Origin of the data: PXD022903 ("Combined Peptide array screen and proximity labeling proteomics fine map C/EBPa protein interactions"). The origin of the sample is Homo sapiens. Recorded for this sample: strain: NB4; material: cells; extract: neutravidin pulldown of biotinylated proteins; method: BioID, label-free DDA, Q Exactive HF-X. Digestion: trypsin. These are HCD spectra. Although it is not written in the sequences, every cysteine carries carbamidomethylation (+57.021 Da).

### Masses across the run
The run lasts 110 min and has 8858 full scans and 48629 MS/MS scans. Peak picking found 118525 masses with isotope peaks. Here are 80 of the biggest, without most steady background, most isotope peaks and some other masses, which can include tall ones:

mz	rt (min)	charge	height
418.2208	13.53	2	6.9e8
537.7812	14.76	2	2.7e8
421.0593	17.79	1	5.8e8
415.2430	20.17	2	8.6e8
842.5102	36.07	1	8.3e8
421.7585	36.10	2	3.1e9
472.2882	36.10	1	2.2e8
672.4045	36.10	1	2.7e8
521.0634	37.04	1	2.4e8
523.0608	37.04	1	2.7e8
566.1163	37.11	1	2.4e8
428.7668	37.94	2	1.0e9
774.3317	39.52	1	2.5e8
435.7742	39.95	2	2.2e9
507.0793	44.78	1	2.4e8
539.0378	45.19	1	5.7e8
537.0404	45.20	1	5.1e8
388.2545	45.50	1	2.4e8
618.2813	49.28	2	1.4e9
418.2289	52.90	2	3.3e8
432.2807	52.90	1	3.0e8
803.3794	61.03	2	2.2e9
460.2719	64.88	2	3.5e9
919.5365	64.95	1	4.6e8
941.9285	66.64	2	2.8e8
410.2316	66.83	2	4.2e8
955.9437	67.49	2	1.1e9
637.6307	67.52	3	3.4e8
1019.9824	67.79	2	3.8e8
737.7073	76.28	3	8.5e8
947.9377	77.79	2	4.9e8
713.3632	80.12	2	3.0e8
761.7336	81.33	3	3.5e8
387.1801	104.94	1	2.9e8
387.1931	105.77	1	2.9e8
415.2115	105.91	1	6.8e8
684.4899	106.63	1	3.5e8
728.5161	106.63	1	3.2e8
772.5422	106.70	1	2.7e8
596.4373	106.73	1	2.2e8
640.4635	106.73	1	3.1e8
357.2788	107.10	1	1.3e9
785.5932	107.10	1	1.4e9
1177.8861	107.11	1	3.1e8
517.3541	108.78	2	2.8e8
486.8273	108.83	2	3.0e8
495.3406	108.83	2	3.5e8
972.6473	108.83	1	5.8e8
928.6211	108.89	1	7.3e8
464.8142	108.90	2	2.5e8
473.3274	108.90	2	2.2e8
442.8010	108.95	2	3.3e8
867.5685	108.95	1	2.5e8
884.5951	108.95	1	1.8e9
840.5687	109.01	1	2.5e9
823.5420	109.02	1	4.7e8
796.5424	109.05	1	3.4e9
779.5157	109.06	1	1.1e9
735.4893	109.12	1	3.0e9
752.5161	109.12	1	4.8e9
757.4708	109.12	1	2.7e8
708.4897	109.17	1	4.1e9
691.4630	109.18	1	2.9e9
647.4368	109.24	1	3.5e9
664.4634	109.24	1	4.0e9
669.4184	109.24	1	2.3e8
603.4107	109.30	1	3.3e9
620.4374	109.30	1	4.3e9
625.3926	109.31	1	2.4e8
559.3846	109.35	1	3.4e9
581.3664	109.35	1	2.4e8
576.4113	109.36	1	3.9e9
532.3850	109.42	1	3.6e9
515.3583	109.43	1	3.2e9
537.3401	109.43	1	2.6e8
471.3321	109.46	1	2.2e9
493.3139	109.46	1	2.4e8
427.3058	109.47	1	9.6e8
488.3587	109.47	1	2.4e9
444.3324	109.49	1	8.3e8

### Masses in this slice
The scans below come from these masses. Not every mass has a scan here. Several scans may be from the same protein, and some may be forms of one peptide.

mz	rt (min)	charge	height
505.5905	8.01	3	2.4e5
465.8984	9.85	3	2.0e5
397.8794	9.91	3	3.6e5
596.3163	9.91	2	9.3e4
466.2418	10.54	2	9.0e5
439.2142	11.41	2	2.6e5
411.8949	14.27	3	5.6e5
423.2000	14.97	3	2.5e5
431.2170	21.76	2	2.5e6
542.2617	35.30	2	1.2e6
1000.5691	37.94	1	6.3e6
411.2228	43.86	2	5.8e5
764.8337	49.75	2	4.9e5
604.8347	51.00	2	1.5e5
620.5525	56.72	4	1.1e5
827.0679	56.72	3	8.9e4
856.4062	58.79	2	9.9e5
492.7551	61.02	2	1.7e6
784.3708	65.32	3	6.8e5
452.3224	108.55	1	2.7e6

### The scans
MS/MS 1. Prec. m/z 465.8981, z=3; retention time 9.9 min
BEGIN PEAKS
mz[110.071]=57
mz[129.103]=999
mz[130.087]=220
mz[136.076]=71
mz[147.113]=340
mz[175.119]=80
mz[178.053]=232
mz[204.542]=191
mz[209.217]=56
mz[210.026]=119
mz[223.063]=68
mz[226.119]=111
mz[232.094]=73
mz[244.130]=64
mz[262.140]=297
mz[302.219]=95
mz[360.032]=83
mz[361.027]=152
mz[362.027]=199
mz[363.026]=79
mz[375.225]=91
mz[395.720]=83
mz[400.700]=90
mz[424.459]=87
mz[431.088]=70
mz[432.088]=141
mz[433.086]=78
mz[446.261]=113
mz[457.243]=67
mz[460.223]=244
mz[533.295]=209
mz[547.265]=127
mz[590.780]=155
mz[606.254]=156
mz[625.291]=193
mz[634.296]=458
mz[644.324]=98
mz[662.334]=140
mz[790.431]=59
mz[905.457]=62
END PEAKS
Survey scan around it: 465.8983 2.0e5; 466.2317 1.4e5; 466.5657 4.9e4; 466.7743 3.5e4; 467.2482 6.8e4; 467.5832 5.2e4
Proposed sequence: KSSGMDKESALDK
Assignment confidence: almost certain, 99%
Fragment annotation: 129.103 y1-H2O | 634.296 y12²⁺ | 147.113 y1 | 262.140 y2 | 460.223 prec-NH3³⁺ | 130.087 y1-NH3 | 533.295 y5 | 625.291 b12²⁺ | 606.254 b6 | 590.780 y11²⁺ | 662.334 y6 | 547.265 y10²⁺ | 446.261 y4 | 644.324 y6-H2O | 375.225 y3 | 395.720 y7²⁺ | 232.094 SSG internal | 244.130 y2-H2O | 905.457 y8 | 790.431 y7

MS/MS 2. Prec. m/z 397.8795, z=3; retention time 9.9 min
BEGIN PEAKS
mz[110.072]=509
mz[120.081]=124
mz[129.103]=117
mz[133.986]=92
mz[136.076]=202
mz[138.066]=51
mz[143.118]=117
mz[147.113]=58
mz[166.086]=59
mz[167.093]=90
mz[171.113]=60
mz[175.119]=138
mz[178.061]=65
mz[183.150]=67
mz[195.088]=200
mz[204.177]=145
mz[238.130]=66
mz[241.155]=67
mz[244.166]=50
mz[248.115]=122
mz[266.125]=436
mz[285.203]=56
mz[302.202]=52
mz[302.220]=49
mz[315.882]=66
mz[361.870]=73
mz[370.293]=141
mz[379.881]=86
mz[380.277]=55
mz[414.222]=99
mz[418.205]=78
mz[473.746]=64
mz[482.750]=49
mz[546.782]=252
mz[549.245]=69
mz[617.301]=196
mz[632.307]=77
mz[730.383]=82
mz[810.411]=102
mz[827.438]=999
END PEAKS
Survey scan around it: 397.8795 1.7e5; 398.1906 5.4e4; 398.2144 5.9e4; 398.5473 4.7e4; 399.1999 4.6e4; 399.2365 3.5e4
Proposed sequence: VAGHPLAQNER
Assignment confidence: almost certain, 99%
Fragment annotation: 827.438 y7 | 110.072 immonium H | 266.125 AGH internal | 546.782 y10²⁺ | 195.088 GH internal | 617.301 y5 | 175.119 y1 | 143.118 a2 | 810.411 y7-NH3 | 414.222 y7²⁺ | 167.093 GH-CO internal | 730.383 y6 | 418.205 y3 | 473.746 y8-H2O²⁺ | 171.113 b2 | 482.750 y8²⁺

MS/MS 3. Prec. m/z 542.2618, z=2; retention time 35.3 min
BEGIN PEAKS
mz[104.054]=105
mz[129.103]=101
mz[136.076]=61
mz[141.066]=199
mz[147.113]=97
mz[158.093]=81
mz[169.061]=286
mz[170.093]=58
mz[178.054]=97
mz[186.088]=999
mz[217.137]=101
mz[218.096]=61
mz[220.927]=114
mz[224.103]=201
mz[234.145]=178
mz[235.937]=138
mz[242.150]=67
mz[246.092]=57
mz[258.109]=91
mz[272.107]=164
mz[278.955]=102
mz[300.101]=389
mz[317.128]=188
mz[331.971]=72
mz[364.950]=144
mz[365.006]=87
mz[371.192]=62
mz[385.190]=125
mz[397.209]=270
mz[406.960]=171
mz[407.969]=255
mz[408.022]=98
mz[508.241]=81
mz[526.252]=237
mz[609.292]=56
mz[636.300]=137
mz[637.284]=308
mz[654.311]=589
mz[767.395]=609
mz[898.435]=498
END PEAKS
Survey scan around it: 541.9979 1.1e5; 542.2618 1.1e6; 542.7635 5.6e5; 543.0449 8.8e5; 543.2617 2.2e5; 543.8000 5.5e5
Proposed sequence: ANMLQEYSK
Assignment confidence: almost certain, 99%
Fragment annotation: 186.088 b2 | 767.395 y6 | 654.311 y5 | 898.435 y7 | 300.101 b3-NH3 | 637.284 y5-NH3 | 169.061 b2-NH3 | 397.209 y3 | 526.252 y4 | 317.128 b3 | 234.145 y2 | 636.300 y5-H2O | 104.054 immonium M | 129.103 y1-H2O | 147.113 y1 | 258.109 QE internal | 508.241 y4-H2O | 158.093 a2 | 242.150 LQ internal | 371.192 LQE internal | 218.096 NM-CO internal | 136.076 immonium Y | 246.092 NM internal

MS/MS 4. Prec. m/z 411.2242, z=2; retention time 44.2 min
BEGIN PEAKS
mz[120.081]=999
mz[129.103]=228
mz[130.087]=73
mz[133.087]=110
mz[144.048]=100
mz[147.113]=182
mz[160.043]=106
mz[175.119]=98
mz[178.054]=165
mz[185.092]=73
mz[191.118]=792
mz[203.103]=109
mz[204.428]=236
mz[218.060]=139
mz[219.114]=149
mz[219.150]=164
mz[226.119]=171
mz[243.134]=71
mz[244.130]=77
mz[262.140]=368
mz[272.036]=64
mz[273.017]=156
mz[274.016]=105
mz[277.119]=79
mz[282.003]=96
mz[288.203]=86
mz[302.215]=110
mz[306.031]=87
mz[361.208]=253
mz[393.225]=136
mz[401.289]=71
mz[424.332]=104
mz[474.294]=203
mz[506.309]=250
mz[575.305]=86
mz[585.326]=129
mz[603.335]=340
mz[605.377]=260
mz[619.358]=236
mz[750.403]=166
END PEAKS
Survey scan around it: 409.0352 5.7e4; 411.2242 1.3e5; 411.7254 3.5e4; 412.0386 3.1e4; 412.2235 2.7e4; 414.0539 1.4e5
Proposed sequence: AFELVDK
Assignment confidence: almost certain, 99%
Fragment annotation: 120.081 immonium F | 191.118 a2 | 262.140 y2 | 603.335 y5 | 361.208 y3 | 129.103 y1-H2O | 474.294 y4 | 147.113 y1 | 750.403 y6 | 219.114 b2 | 585.326 y5-H2O | 277.119 FE internal | 244.130 y2-H2O | 130.087 y1-NH3 | 243.134 EL internal

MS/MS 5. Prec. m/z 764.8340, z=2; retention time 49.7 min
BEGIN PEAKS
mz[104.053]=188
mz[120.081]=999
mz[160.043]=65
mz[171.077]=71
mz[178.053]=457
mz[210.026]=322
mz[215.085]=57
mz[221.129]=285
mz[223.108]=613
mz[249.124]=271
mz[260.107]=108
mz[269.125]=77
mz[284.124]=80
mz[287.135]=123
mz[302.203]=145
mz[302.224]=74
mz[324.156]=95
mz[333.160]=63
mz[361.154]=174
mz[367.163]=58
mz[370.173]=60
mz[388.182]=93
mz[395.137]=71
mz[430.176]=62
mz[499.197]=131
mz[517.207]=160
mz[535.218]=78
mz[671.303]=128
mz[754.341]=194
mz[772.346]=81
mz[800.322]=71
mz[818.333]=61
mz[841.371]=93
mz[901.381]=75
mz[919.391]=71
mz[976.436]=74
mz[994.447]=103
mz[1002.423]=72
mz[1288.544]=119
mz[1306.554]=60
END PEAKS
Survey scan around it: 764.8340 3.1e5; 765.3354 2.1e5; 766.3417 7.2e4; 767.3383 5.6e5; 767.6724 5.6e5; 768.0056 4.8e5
Proposed sequence: AGMTSSPDATTGQTFG
Assignment confidence: highly likely, 90%
Fragment annotation: 120.081 immonium F | 223.108 y2 | 221.129 TF-CO internal | 249.124 TF internal | 104.053 immonium M | 361.154 b4 | 517.207 b6-H2O | 287.135 TGQ internal | 1288.544 b14-H2O | 260.107 b3 | 994.447 y10 | 324.156 y3 | 388.182 TTGQ internal | 284.124 PDA internal | 535.218 b6 | 269.125 TGQ-H2O internal | 901.381 b10-H2O | 976.436 y10-H2O | 1002.423 b11-H2O | 800.322 b9-H2O | 919.391 b10 | 333.160 a4 | 430.176 b5-H2O | 818.333 b9 | 1306.554 b14

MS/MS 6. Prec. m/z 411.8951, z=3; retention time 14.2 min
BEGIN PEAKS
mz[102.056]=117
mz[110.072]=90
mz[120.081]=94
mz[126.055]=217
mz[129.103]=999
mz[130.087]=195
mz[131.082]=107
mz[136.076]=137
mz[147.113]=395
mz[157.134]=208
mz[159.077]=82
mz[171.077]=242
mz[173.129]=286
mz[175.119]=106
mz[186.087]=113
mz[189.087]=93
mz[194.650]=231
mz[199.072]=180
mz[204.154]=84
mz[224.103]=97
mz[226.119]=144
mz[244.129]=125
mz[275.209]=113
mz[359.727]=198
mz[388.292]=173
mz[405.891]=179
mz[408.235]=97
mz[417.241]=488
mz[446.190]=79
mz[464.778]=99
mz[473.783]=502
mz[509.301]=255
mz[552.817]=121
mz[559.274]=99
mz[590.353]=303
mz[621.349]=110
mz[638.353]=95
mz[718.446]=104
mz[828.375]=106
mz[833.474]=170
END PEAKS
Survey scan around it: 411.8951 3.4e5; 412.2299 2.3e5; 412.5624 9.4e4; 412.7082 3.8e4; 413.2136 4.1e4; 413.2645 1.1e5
Proposed sequence: ESALDKSDLKK
Assignment confidence: almost certain, 99%
Fragment annotation: 129.103 y1-H2O | 473.783 y8²⁺ | 417.241 y7²⁺ | 147.113 y1 | 590.353 y5 | 509.301 y9²⁺ | 194.650 y3²⁺ | 359.727 y6²⁺ | 130.087 y1-NH3 | 199.072 b2-H2O | 405.891 prec-H2O³⁺ | 388.292 y3 | 833.474 y7 | 244.129 DK internal | 552.817 y10²⁺ | 102.056 a1 | 275.209 y2 | 131.082 SA-CO internal | 828.375 b8-H2O | 718.446 y6 | 464.778 y8-H2O²⁺ | 408.235 y7-H2O²⁺ | 189.087 a2 | 159.077 SA internal | 446.190 DKSD internal

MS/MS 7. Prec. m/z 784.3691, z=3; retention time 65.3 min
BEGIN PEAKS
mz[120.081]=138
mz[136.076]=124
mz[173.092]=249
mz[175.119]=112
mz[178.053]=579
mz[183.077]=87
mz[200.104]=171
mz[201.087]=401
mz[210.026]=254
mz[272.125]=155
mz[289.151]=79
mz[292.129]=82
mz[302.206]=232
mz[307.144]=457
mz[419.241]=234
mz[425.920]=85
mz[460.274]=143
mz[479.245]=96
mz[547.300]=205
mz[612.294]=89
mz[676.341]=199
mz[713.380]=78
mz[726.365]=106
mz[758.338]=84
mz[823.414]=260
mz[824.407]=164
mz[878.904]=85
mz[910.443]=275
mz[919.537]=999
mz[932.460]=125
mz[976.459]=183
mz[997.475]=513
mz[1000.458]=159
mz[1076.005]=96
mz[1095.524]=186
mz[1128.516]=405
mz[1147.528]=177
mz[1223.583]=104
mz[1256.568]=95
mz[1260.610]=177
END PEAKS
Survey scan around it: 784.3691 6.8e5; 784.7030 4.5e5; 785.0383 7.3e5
Proposed sequence: AEAQPVHQAYQMSSFEQPFR
Assignment confidence: almost certain, 99%
Fragment annotation: 997.475 y8 | 1128.516 y9 | 201.087 b2 | 910.443 y7 | 823.414 y6 | 173.092 a2 | 419.241 y3 | 547.300 y4 | 676.341 y5 | 1095.524 b10 | 976.459 y16²⁺ | 200.104 AQ internal | 272.125 b3 | 120.081 immonium F | 932.460 b9 | 136.076 immonium Y | 175.119 y1 | 1223.583 b11 | 1076.005 y18²⁺ | 1256.568 y10 | 612.294 b11²⁺ | 183.077 b2-H2O | 292.129 YQ internal
Probable co-eluting peptide: DIEREDIEFICK, charge 2, m/z 783.88; its peaks: 307.144 y2 | 758.338 b6 | 1000.458 b8 | 1147.528 b9 | 1260.610 b10

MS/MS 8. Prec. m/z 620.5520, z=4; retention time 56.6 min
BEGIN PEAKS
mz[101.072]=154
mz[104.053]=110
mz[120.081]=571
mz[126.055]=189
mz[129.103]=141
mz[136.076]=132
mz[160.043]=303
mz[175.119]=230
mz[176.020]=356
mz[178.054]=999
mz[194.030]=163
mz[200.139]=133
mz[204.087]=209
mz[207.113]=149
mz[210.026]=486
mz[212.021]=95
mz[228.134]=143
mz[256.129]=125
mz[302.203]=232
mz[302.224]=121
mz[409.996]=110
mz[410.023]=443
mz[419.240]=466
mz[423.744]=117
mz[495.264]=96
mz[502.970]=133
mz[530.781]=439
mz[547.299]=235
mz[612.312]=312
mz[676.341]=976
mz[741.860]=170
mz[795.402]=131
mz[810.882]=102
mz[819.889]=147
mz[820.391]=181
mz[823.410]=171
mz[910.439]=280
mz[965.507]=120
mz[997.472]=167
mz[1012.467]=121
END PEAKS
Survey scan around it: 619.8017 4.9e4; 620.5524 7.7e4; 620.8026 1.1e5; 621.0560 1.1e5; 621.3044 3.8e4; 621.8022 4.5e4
Against scan 7, the neutral mass is about 128.09 Da heavier. Shared peaks include scan 7's y1, y3, y4, y5, y6, y7 and y8.
Proposed sequence: KAEAQPVHQAYQMSSFEQPFR
Assignment confidence: almost certain, 99%
Fragment annotation: 676.341 y5 | 120.081 immonium F | 419.240 y3 | 530.781 b10²⁺ | 612.312 b11²⁺ | 910.439 y7 | 547.299 y4 | 175.119 y1 | 820.391 b15-H2O²⁺ 13C | 823.410 y6 | 741.860 b13²⁺ | 997.472 y8 | 101.072 immonium Q | 819.889 b15-H2O²⁺ | 200.139 b2 | 136.076 immonium Y | 256.129 b5-NH3²⁺ | 104.053 immonium M | 495.264 b9²⁺

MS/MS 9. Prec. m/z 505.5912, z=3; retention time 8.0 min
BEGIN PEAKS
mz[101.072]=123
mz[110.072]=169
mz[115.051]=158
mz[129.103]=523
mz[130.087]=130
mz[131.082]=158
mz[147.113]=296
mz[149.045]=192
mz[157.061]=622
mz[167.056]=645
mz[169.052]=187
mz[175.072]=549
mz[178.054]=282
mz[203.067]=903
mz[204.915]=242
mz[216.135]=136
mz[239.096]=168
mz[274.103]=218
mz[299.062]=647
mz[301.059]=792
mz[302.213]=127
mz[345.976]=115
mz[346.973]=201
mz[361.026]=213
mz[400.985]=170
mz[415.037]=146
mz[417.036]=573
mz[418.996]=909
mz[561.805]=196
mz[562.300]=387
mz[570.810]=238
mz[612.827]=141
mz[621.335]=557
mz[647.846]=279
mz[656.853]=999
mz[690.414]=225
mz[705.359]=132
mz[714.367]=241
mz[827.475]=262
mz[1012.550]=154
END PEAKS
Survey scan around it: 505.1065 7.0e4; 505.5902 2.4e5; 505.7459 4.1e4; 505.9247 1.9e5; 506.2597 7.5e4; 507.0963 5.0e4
Proposed sequence: SDATQNAHGTGISKK
Assignment confidence: almost certain, 99%
Fragment annotation: 656.853 y13²⁺ | 203.067 b2 | 621.335 y12²⁺ | 175.072 a2 | 129.103 y1-H2O | 562.300 y11-NH3²⁺ | 147.113 y1 | 647.846 y13-H2O²⁺ | 827.475 y8 | 714.367 y14²⁺ | 570.810 y11²⁺ | 690.414 y7 | 274.103 b3 | 561.805 y11-H2O²⁺ | 110.072 immonium H | 1012.550 y10 | 612.827 y12-NH3²⁺ | 216.135 SK internal | 705.359 y14-H2O²⁺ | 130.087 y1-NH3 | 101.072 immonium Q

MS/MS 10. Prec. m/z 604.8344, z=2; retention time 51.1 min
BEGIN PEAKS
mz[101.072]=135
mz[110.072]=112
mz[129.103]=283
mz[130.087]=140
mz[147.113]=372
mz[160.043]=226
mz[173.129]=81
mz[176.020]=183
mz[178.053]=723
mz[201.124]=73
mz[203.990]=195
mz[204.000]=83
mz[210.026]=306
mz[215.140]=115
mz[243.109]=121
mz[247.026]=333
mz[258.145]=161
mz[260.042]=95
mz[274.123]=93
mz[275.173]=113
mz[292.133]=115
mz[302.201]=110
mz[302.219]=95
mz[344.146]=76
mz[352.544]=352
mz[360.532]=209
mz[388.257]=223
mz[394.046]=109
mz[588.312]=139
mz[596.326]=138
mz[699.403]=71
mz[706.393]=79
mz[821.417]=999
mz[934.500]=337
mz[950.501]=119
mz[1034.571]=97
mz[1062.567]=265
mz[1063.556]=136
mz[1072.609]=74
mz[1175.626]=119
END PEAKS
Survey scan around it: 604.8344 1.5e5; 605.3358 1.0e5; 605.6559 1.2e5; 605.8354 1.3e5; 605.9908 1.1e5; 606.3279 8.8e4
Proposed sequence: [Gln->pyro-Glu]-QIREPVDLQK
Assignment confidence: almost certain, 99%
Fragment annotation: 821.417 b7 | 147.113 y1 | 934.500 b8 | 129.103 y1-H2O | 1062.567 b9 | 388.257 y3 | 258.145 y2-NH3 | 130.087 y1-NH3 | 596.326 prec-NH3²⁺ | 101.072 immonium Q | 275.173 y2 | 1034.571 a9 | 706.393 b6 | 699.403 y6

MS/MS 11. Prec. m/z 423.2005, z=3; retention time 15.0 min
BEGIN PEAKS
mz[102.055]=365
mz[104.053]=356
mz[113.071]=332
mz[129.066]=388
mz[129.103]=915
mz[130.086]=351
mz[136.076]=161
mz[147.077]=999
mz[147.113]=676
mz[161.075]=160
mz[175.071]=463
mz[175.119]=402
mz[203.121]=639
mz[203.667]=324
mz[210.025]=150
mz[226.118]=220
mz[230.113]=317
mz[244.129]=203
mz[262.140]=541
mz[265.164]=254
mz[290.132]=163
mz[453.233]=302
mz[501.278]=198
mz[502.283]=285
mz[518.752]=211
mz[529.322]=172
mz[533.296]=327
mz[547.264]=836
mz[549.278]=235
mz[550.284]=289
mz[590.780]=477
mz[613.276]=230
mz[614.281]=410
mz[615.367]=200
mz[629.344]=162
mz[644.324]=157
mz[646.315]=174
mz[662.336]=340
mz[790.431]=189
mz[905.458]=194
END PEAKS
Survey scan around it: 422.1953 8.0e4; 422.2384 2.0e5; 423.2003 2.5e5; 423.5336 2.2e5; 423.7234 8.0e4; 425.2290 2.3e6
Against scan 1, this peptide measures about 128.09 Da lighter. The peaks in common include scan 1's y1, y2, y5, y6, y7, y8, y10²⁺ and y11²⁺.
Proposed sequence: SSGMDKESALDK
Assignment confidence: almost certain, 99%
Fragment annotation: 147.077 a2 | 129.103 y1-H2O | 547.264 y10²⁺ | 147.113 y1 | 262.140 y2 | 590.780 y11²⁺ | 175.071 b2 | 102.055 immonium E | 104.053 immonium M | 130.086 y1-NH3 | 662.336 y6 | 533.296 y5 | 453.233 y8²⁺ | 518.752 y9²⁺ | 244.129 y2-H2O | 905.458 y8 | 790.431 y7 | 644.324 y6-H2O

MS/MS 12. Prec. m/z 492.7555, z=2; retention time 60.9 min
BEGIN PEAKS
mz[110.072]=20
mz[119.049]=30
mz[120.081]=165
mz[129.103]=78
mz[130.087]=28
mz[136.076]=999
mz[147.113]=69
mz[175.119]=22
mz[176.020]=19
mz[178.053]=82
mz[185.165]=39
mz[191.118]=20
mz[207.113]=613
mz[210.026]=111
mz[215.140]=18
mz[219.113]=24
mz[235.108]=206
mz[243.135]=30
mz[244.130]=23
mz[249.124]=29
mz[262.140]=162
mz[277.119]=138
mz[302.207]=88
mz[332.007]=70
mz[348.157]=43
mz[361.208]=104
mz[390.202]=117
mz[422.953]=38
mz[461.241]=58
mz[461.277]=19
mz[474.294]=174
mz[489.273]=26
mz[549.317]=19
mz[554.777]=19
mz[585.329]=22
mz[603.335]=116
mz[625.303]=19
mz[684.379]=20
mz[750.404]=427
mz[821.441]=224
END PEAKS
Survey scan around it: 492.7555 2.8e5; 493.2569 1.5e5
Relative to scan 4, the neutral mass is about 163.06 Da heavier. The peaks in common include scan 4's y1, y2, y3, y4, y5 and y6.
Proposed sequence: YAFELVDK
Assignment confidence: almost certain, 99%
Fragment annotation: 136.076 immonium Y | 207.113 a2 | 750.404 y6 | 821.441 y7 | 235.108 b2 | 474.294 y4 | 120.081 immonium F | 262.140 y2 | 277.119 FE internal | 390.202 FEL internal | 603.335 y5 | 361.208 y3 | 129.103 y1-H2O | 147.113 y1 | 461.241 AFEL internal | 348.157 AFE internal | 243.135 EL internal | 249.124 FE-CO internal | 130.087 y1-NH3 | 489.273 FELV internal | 219.113 AF internal | 244.130 y2-H2O | 585.329 y5-H2O | 191.118 AF-CO internal | 215.140 EL-CO internal

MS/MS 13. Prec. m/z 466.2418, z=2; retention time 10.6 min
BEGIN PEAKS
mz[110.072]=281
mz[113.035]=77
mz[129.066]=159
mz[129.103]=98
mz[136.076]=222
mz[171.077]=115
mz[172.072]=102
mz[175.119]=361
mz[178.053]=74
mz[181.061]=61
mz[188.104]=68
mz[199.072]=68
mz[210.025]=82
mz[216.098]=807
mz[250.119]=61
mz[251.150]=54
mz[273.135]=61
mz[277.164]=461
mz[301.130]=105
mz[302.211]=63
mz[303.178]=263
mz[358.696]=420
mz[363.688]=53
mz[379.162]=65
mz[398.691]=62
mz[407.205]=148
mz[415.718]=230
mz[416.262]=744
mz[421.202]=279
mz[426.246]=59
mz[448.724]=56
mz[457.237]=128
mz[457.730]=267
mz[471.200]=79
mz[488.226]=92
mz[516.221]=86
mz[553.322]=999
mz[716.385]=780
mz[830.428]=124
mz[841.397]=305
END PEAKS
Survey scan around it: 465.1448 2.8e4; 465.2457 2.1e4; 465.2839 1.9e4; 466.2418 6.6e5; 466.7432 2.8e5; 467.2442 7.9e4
Proposed sequence: TNYHLQR
Assignment confidence: almost certain, 99%
Fragment annotation: 553.322 y4 | 216.098 b2 | 716.385 y5 | 416.262 y3 | 277.164 y4²⁺ | 358.696 y5²⁺ | 175.119 y1 | 110.072 immonium H | 457.730 prec-NH3²⁺ | 303.178 y2 | 415.718 y6²⁺ | 136.076 immonium Y | 407.205 y6-NH3²⁺ | 457.237 prec-H2O²⁺ | 830.428 y6 | 301.130 YH internal | 488.226 a4 | 516.221 b4 | 188.104 a2 | 199.072 b2-NH3 | 379.162 b3 | 273.135 YH-CO internal | 251.150 HL internal

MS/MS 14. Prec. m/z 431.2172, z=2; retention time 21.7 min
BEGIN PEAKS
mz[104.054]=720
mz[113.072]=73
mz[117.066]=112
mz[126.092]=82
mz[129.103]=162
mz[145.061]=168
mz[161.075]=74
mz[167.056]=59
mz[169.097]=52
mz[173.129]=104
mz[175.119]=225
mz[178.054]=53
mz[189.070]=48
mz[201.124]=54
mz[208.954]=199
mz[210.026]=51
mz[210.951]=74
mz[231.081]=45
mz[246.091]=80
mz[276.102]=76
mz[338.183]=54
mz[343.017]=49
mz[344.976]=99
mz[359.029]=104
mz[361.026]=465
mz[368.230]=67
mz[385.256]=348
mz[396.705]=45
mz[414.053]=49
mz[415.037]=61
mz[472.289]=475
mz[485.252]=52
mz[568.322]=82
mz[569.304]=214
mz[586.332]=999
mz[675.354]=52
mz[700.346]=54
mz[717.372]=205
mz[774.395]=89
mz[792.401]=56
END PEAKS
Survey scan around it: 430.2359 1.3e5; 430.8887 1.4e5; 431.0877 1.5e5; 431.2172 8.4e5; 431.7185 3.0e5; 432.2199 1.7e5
Proposed sequence: SGMNSPLR
Assignment confidence: almost certain, 99%
Fragment annotation: 586.332 y5 | 104.054 immonium M | 472.289 y4 | 385.256 y3 | 175.119 y1 | 569.304 y5-NH3 | 717.372 y6 | 145.061 b2 | 117.066 a2 | 774.395 y7 | 568.322 y5-H2O | 246.091 MN internal | 276.102 b3 | 161.075 GM-CO internal | 368.230 y3-NH3 | 700.346 y6-NH3 | 189.070 GM internal

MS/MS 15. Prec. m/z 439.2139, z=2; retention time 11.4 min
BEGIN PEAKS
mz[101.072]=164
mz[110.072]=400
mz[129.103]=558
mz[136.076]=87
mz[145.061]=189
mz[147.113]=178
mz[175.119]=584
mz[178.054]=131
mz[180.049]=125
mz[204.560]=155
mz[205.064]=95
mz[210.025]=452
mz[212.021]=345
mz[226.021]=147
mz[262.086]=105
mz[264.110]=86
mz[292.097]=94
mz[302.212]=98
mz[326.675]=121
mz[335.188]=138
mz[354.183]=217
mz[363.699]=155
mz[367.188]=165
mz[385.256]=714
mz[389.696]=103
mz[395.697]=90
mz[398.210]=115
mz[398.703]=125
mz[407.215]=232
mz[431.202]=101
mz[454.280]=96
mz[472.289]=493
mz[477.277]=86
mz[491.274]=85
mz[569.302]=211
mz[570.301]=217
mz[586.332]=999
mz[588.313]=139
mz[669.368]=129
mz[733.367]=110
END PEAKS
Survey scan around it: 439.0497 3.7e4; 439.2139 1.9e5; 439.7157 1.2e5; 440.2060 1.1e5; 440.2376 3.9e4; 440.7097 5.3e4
Against scan 14, the neutral mass is about 15.99 Da heavier. Shared peaks include that scan's b2, y1, y3, y4 and y5. Shifted by that mass: scan 14's b3 to 292.097, y6 to 733.367.
Proposed sequence: SGM[Oxidation]NSPLR
Assignment confidence: almost certain, 99%
Fragment annotation: 586.332 y5 | 385.256 y3 | 175.119 y1 | 472.289 y4 | 407.215 prec-CH4SO²⁺ | 569.302 y5-NH3 | 145.061 b2 | 367.188 y6²⁺ | 363.699 y7-CH4SO²⁺ | 335.188 y6-CH4SO²⁺ | 669.368 y6-CH4SO | 733.367 y6 | 262.086 M[Oxidation]N internal | 454.280 y4-H2O | 205.064 GM[Oxidation] internal | 292.097 b3 | 395.697 y7²⁺

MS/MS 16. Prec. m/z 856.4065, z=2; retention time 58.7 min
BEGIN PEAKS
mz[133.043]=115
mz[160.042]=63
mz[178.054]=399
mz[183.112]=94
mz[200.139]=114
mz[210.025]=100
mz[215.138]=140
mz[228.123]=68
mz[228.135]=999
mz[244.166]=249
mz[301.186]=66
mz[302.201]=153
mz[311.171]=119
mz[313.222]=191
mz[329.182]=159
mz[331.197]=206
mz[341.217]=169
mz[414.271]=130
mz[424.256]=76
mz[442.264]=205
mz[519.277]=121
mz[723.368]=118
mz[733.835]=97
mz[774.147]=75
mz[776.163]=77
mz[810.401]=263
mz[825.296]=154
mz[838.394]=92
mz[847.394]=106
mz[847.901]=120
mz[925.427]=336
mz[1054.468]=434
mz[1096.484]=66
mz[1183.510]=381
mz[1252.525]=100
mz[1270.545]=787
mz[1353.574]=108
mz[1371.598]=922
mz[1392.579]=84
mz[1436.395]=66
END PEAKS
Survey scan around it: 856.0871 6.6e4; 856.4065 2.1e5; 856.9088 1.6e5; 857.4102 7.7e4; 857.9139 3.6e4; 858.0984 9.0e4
Proposed sequence: GGLLTSEEDSGFSTSPK
Assignment confidence: almost certain, 99%
Fragment annotation: 228.135 b3 | 1371.598 y13 | 1270.545 y12 | 1054.468 y10 | 1183.510 y11 | 925.427 y9 | 810.401 y8 | 244.166 y2 | 331.197 y3 | 442.264 b5 | 313.222 a4 | 341.217 b4 | 215.138 LT internal | 414.271 a5 | 519.277 y5 | 847.901 prec-H2O²⁺ 13C | 723.368 y7 | 200.139 a3 | 1353.574 y13-H2O | 847.394 prec-H2O²⁺ | 1252.525 y12-H2O | 733.835 y14-H2O²⁺ | 424.256 b5-H2O

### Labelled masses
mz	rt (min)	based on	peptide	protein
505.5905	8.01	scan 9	SDATQNAHGTGISKK	FOXJ3
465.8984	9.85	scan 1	KSSGMDKESALDK	ZNF148
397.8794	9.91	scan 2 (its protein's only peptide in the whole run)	VAGHPLAQNER	SNX3 (rests on one peptide)
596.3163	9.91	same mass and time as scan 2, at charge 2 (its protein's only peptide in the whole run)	VAGHPLAQNER	SNX3 (rests on one peptide)
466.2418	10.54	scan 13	TNYHLQR	ZNF148
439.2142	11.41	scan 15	SGM[Oxidation]NSPLR	ZNF148
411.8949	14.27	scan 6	ESALDKSDLKK	ZNF148
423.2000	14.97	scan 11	SSGMDKESALDK	ZNF148
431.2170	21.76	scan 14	SGMNSPLR	ZNF148
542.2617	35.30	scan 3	ANMLQEYSK	ZNF148
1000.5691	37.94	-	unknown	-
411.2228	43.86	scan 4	AFELVDK	ZNF148
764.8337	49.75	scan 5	AGMTSSPDATTGQTFG	ZNF148
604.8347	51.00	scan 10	[Gln->pyro-Glu]-QIREPVDLQK	ZNF148
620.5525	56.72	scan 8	KAEAQPVHQAYQMSSFEQPFR	ZNF148
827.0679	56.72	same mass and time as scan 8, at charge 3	KAEAQPVHQAYQMSSFEQPFR	ZNF148
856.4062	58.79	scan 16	GGLLTSEEDSGFSTSPK	ZNF148
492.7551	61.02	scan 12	YAFELVDK	ZNF148
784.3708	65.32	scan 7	AEAQPVHQAYQMSSFEQPFR	ZNF148
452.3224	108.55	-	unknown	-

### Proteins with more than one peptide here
- Scans 1, 3, 4, 5, 6, 7, 8, 10, 11, 12, 13, 14, 15 and 16: 13 peptides of Zinc finger protein 148 (ZNF148, Q9UQR1). These scans cover residues 133-142, 182-188, 292-308, 323-340, 425-432, 599-607, 661-668, 714-734 and 779-794 of its 794 residues.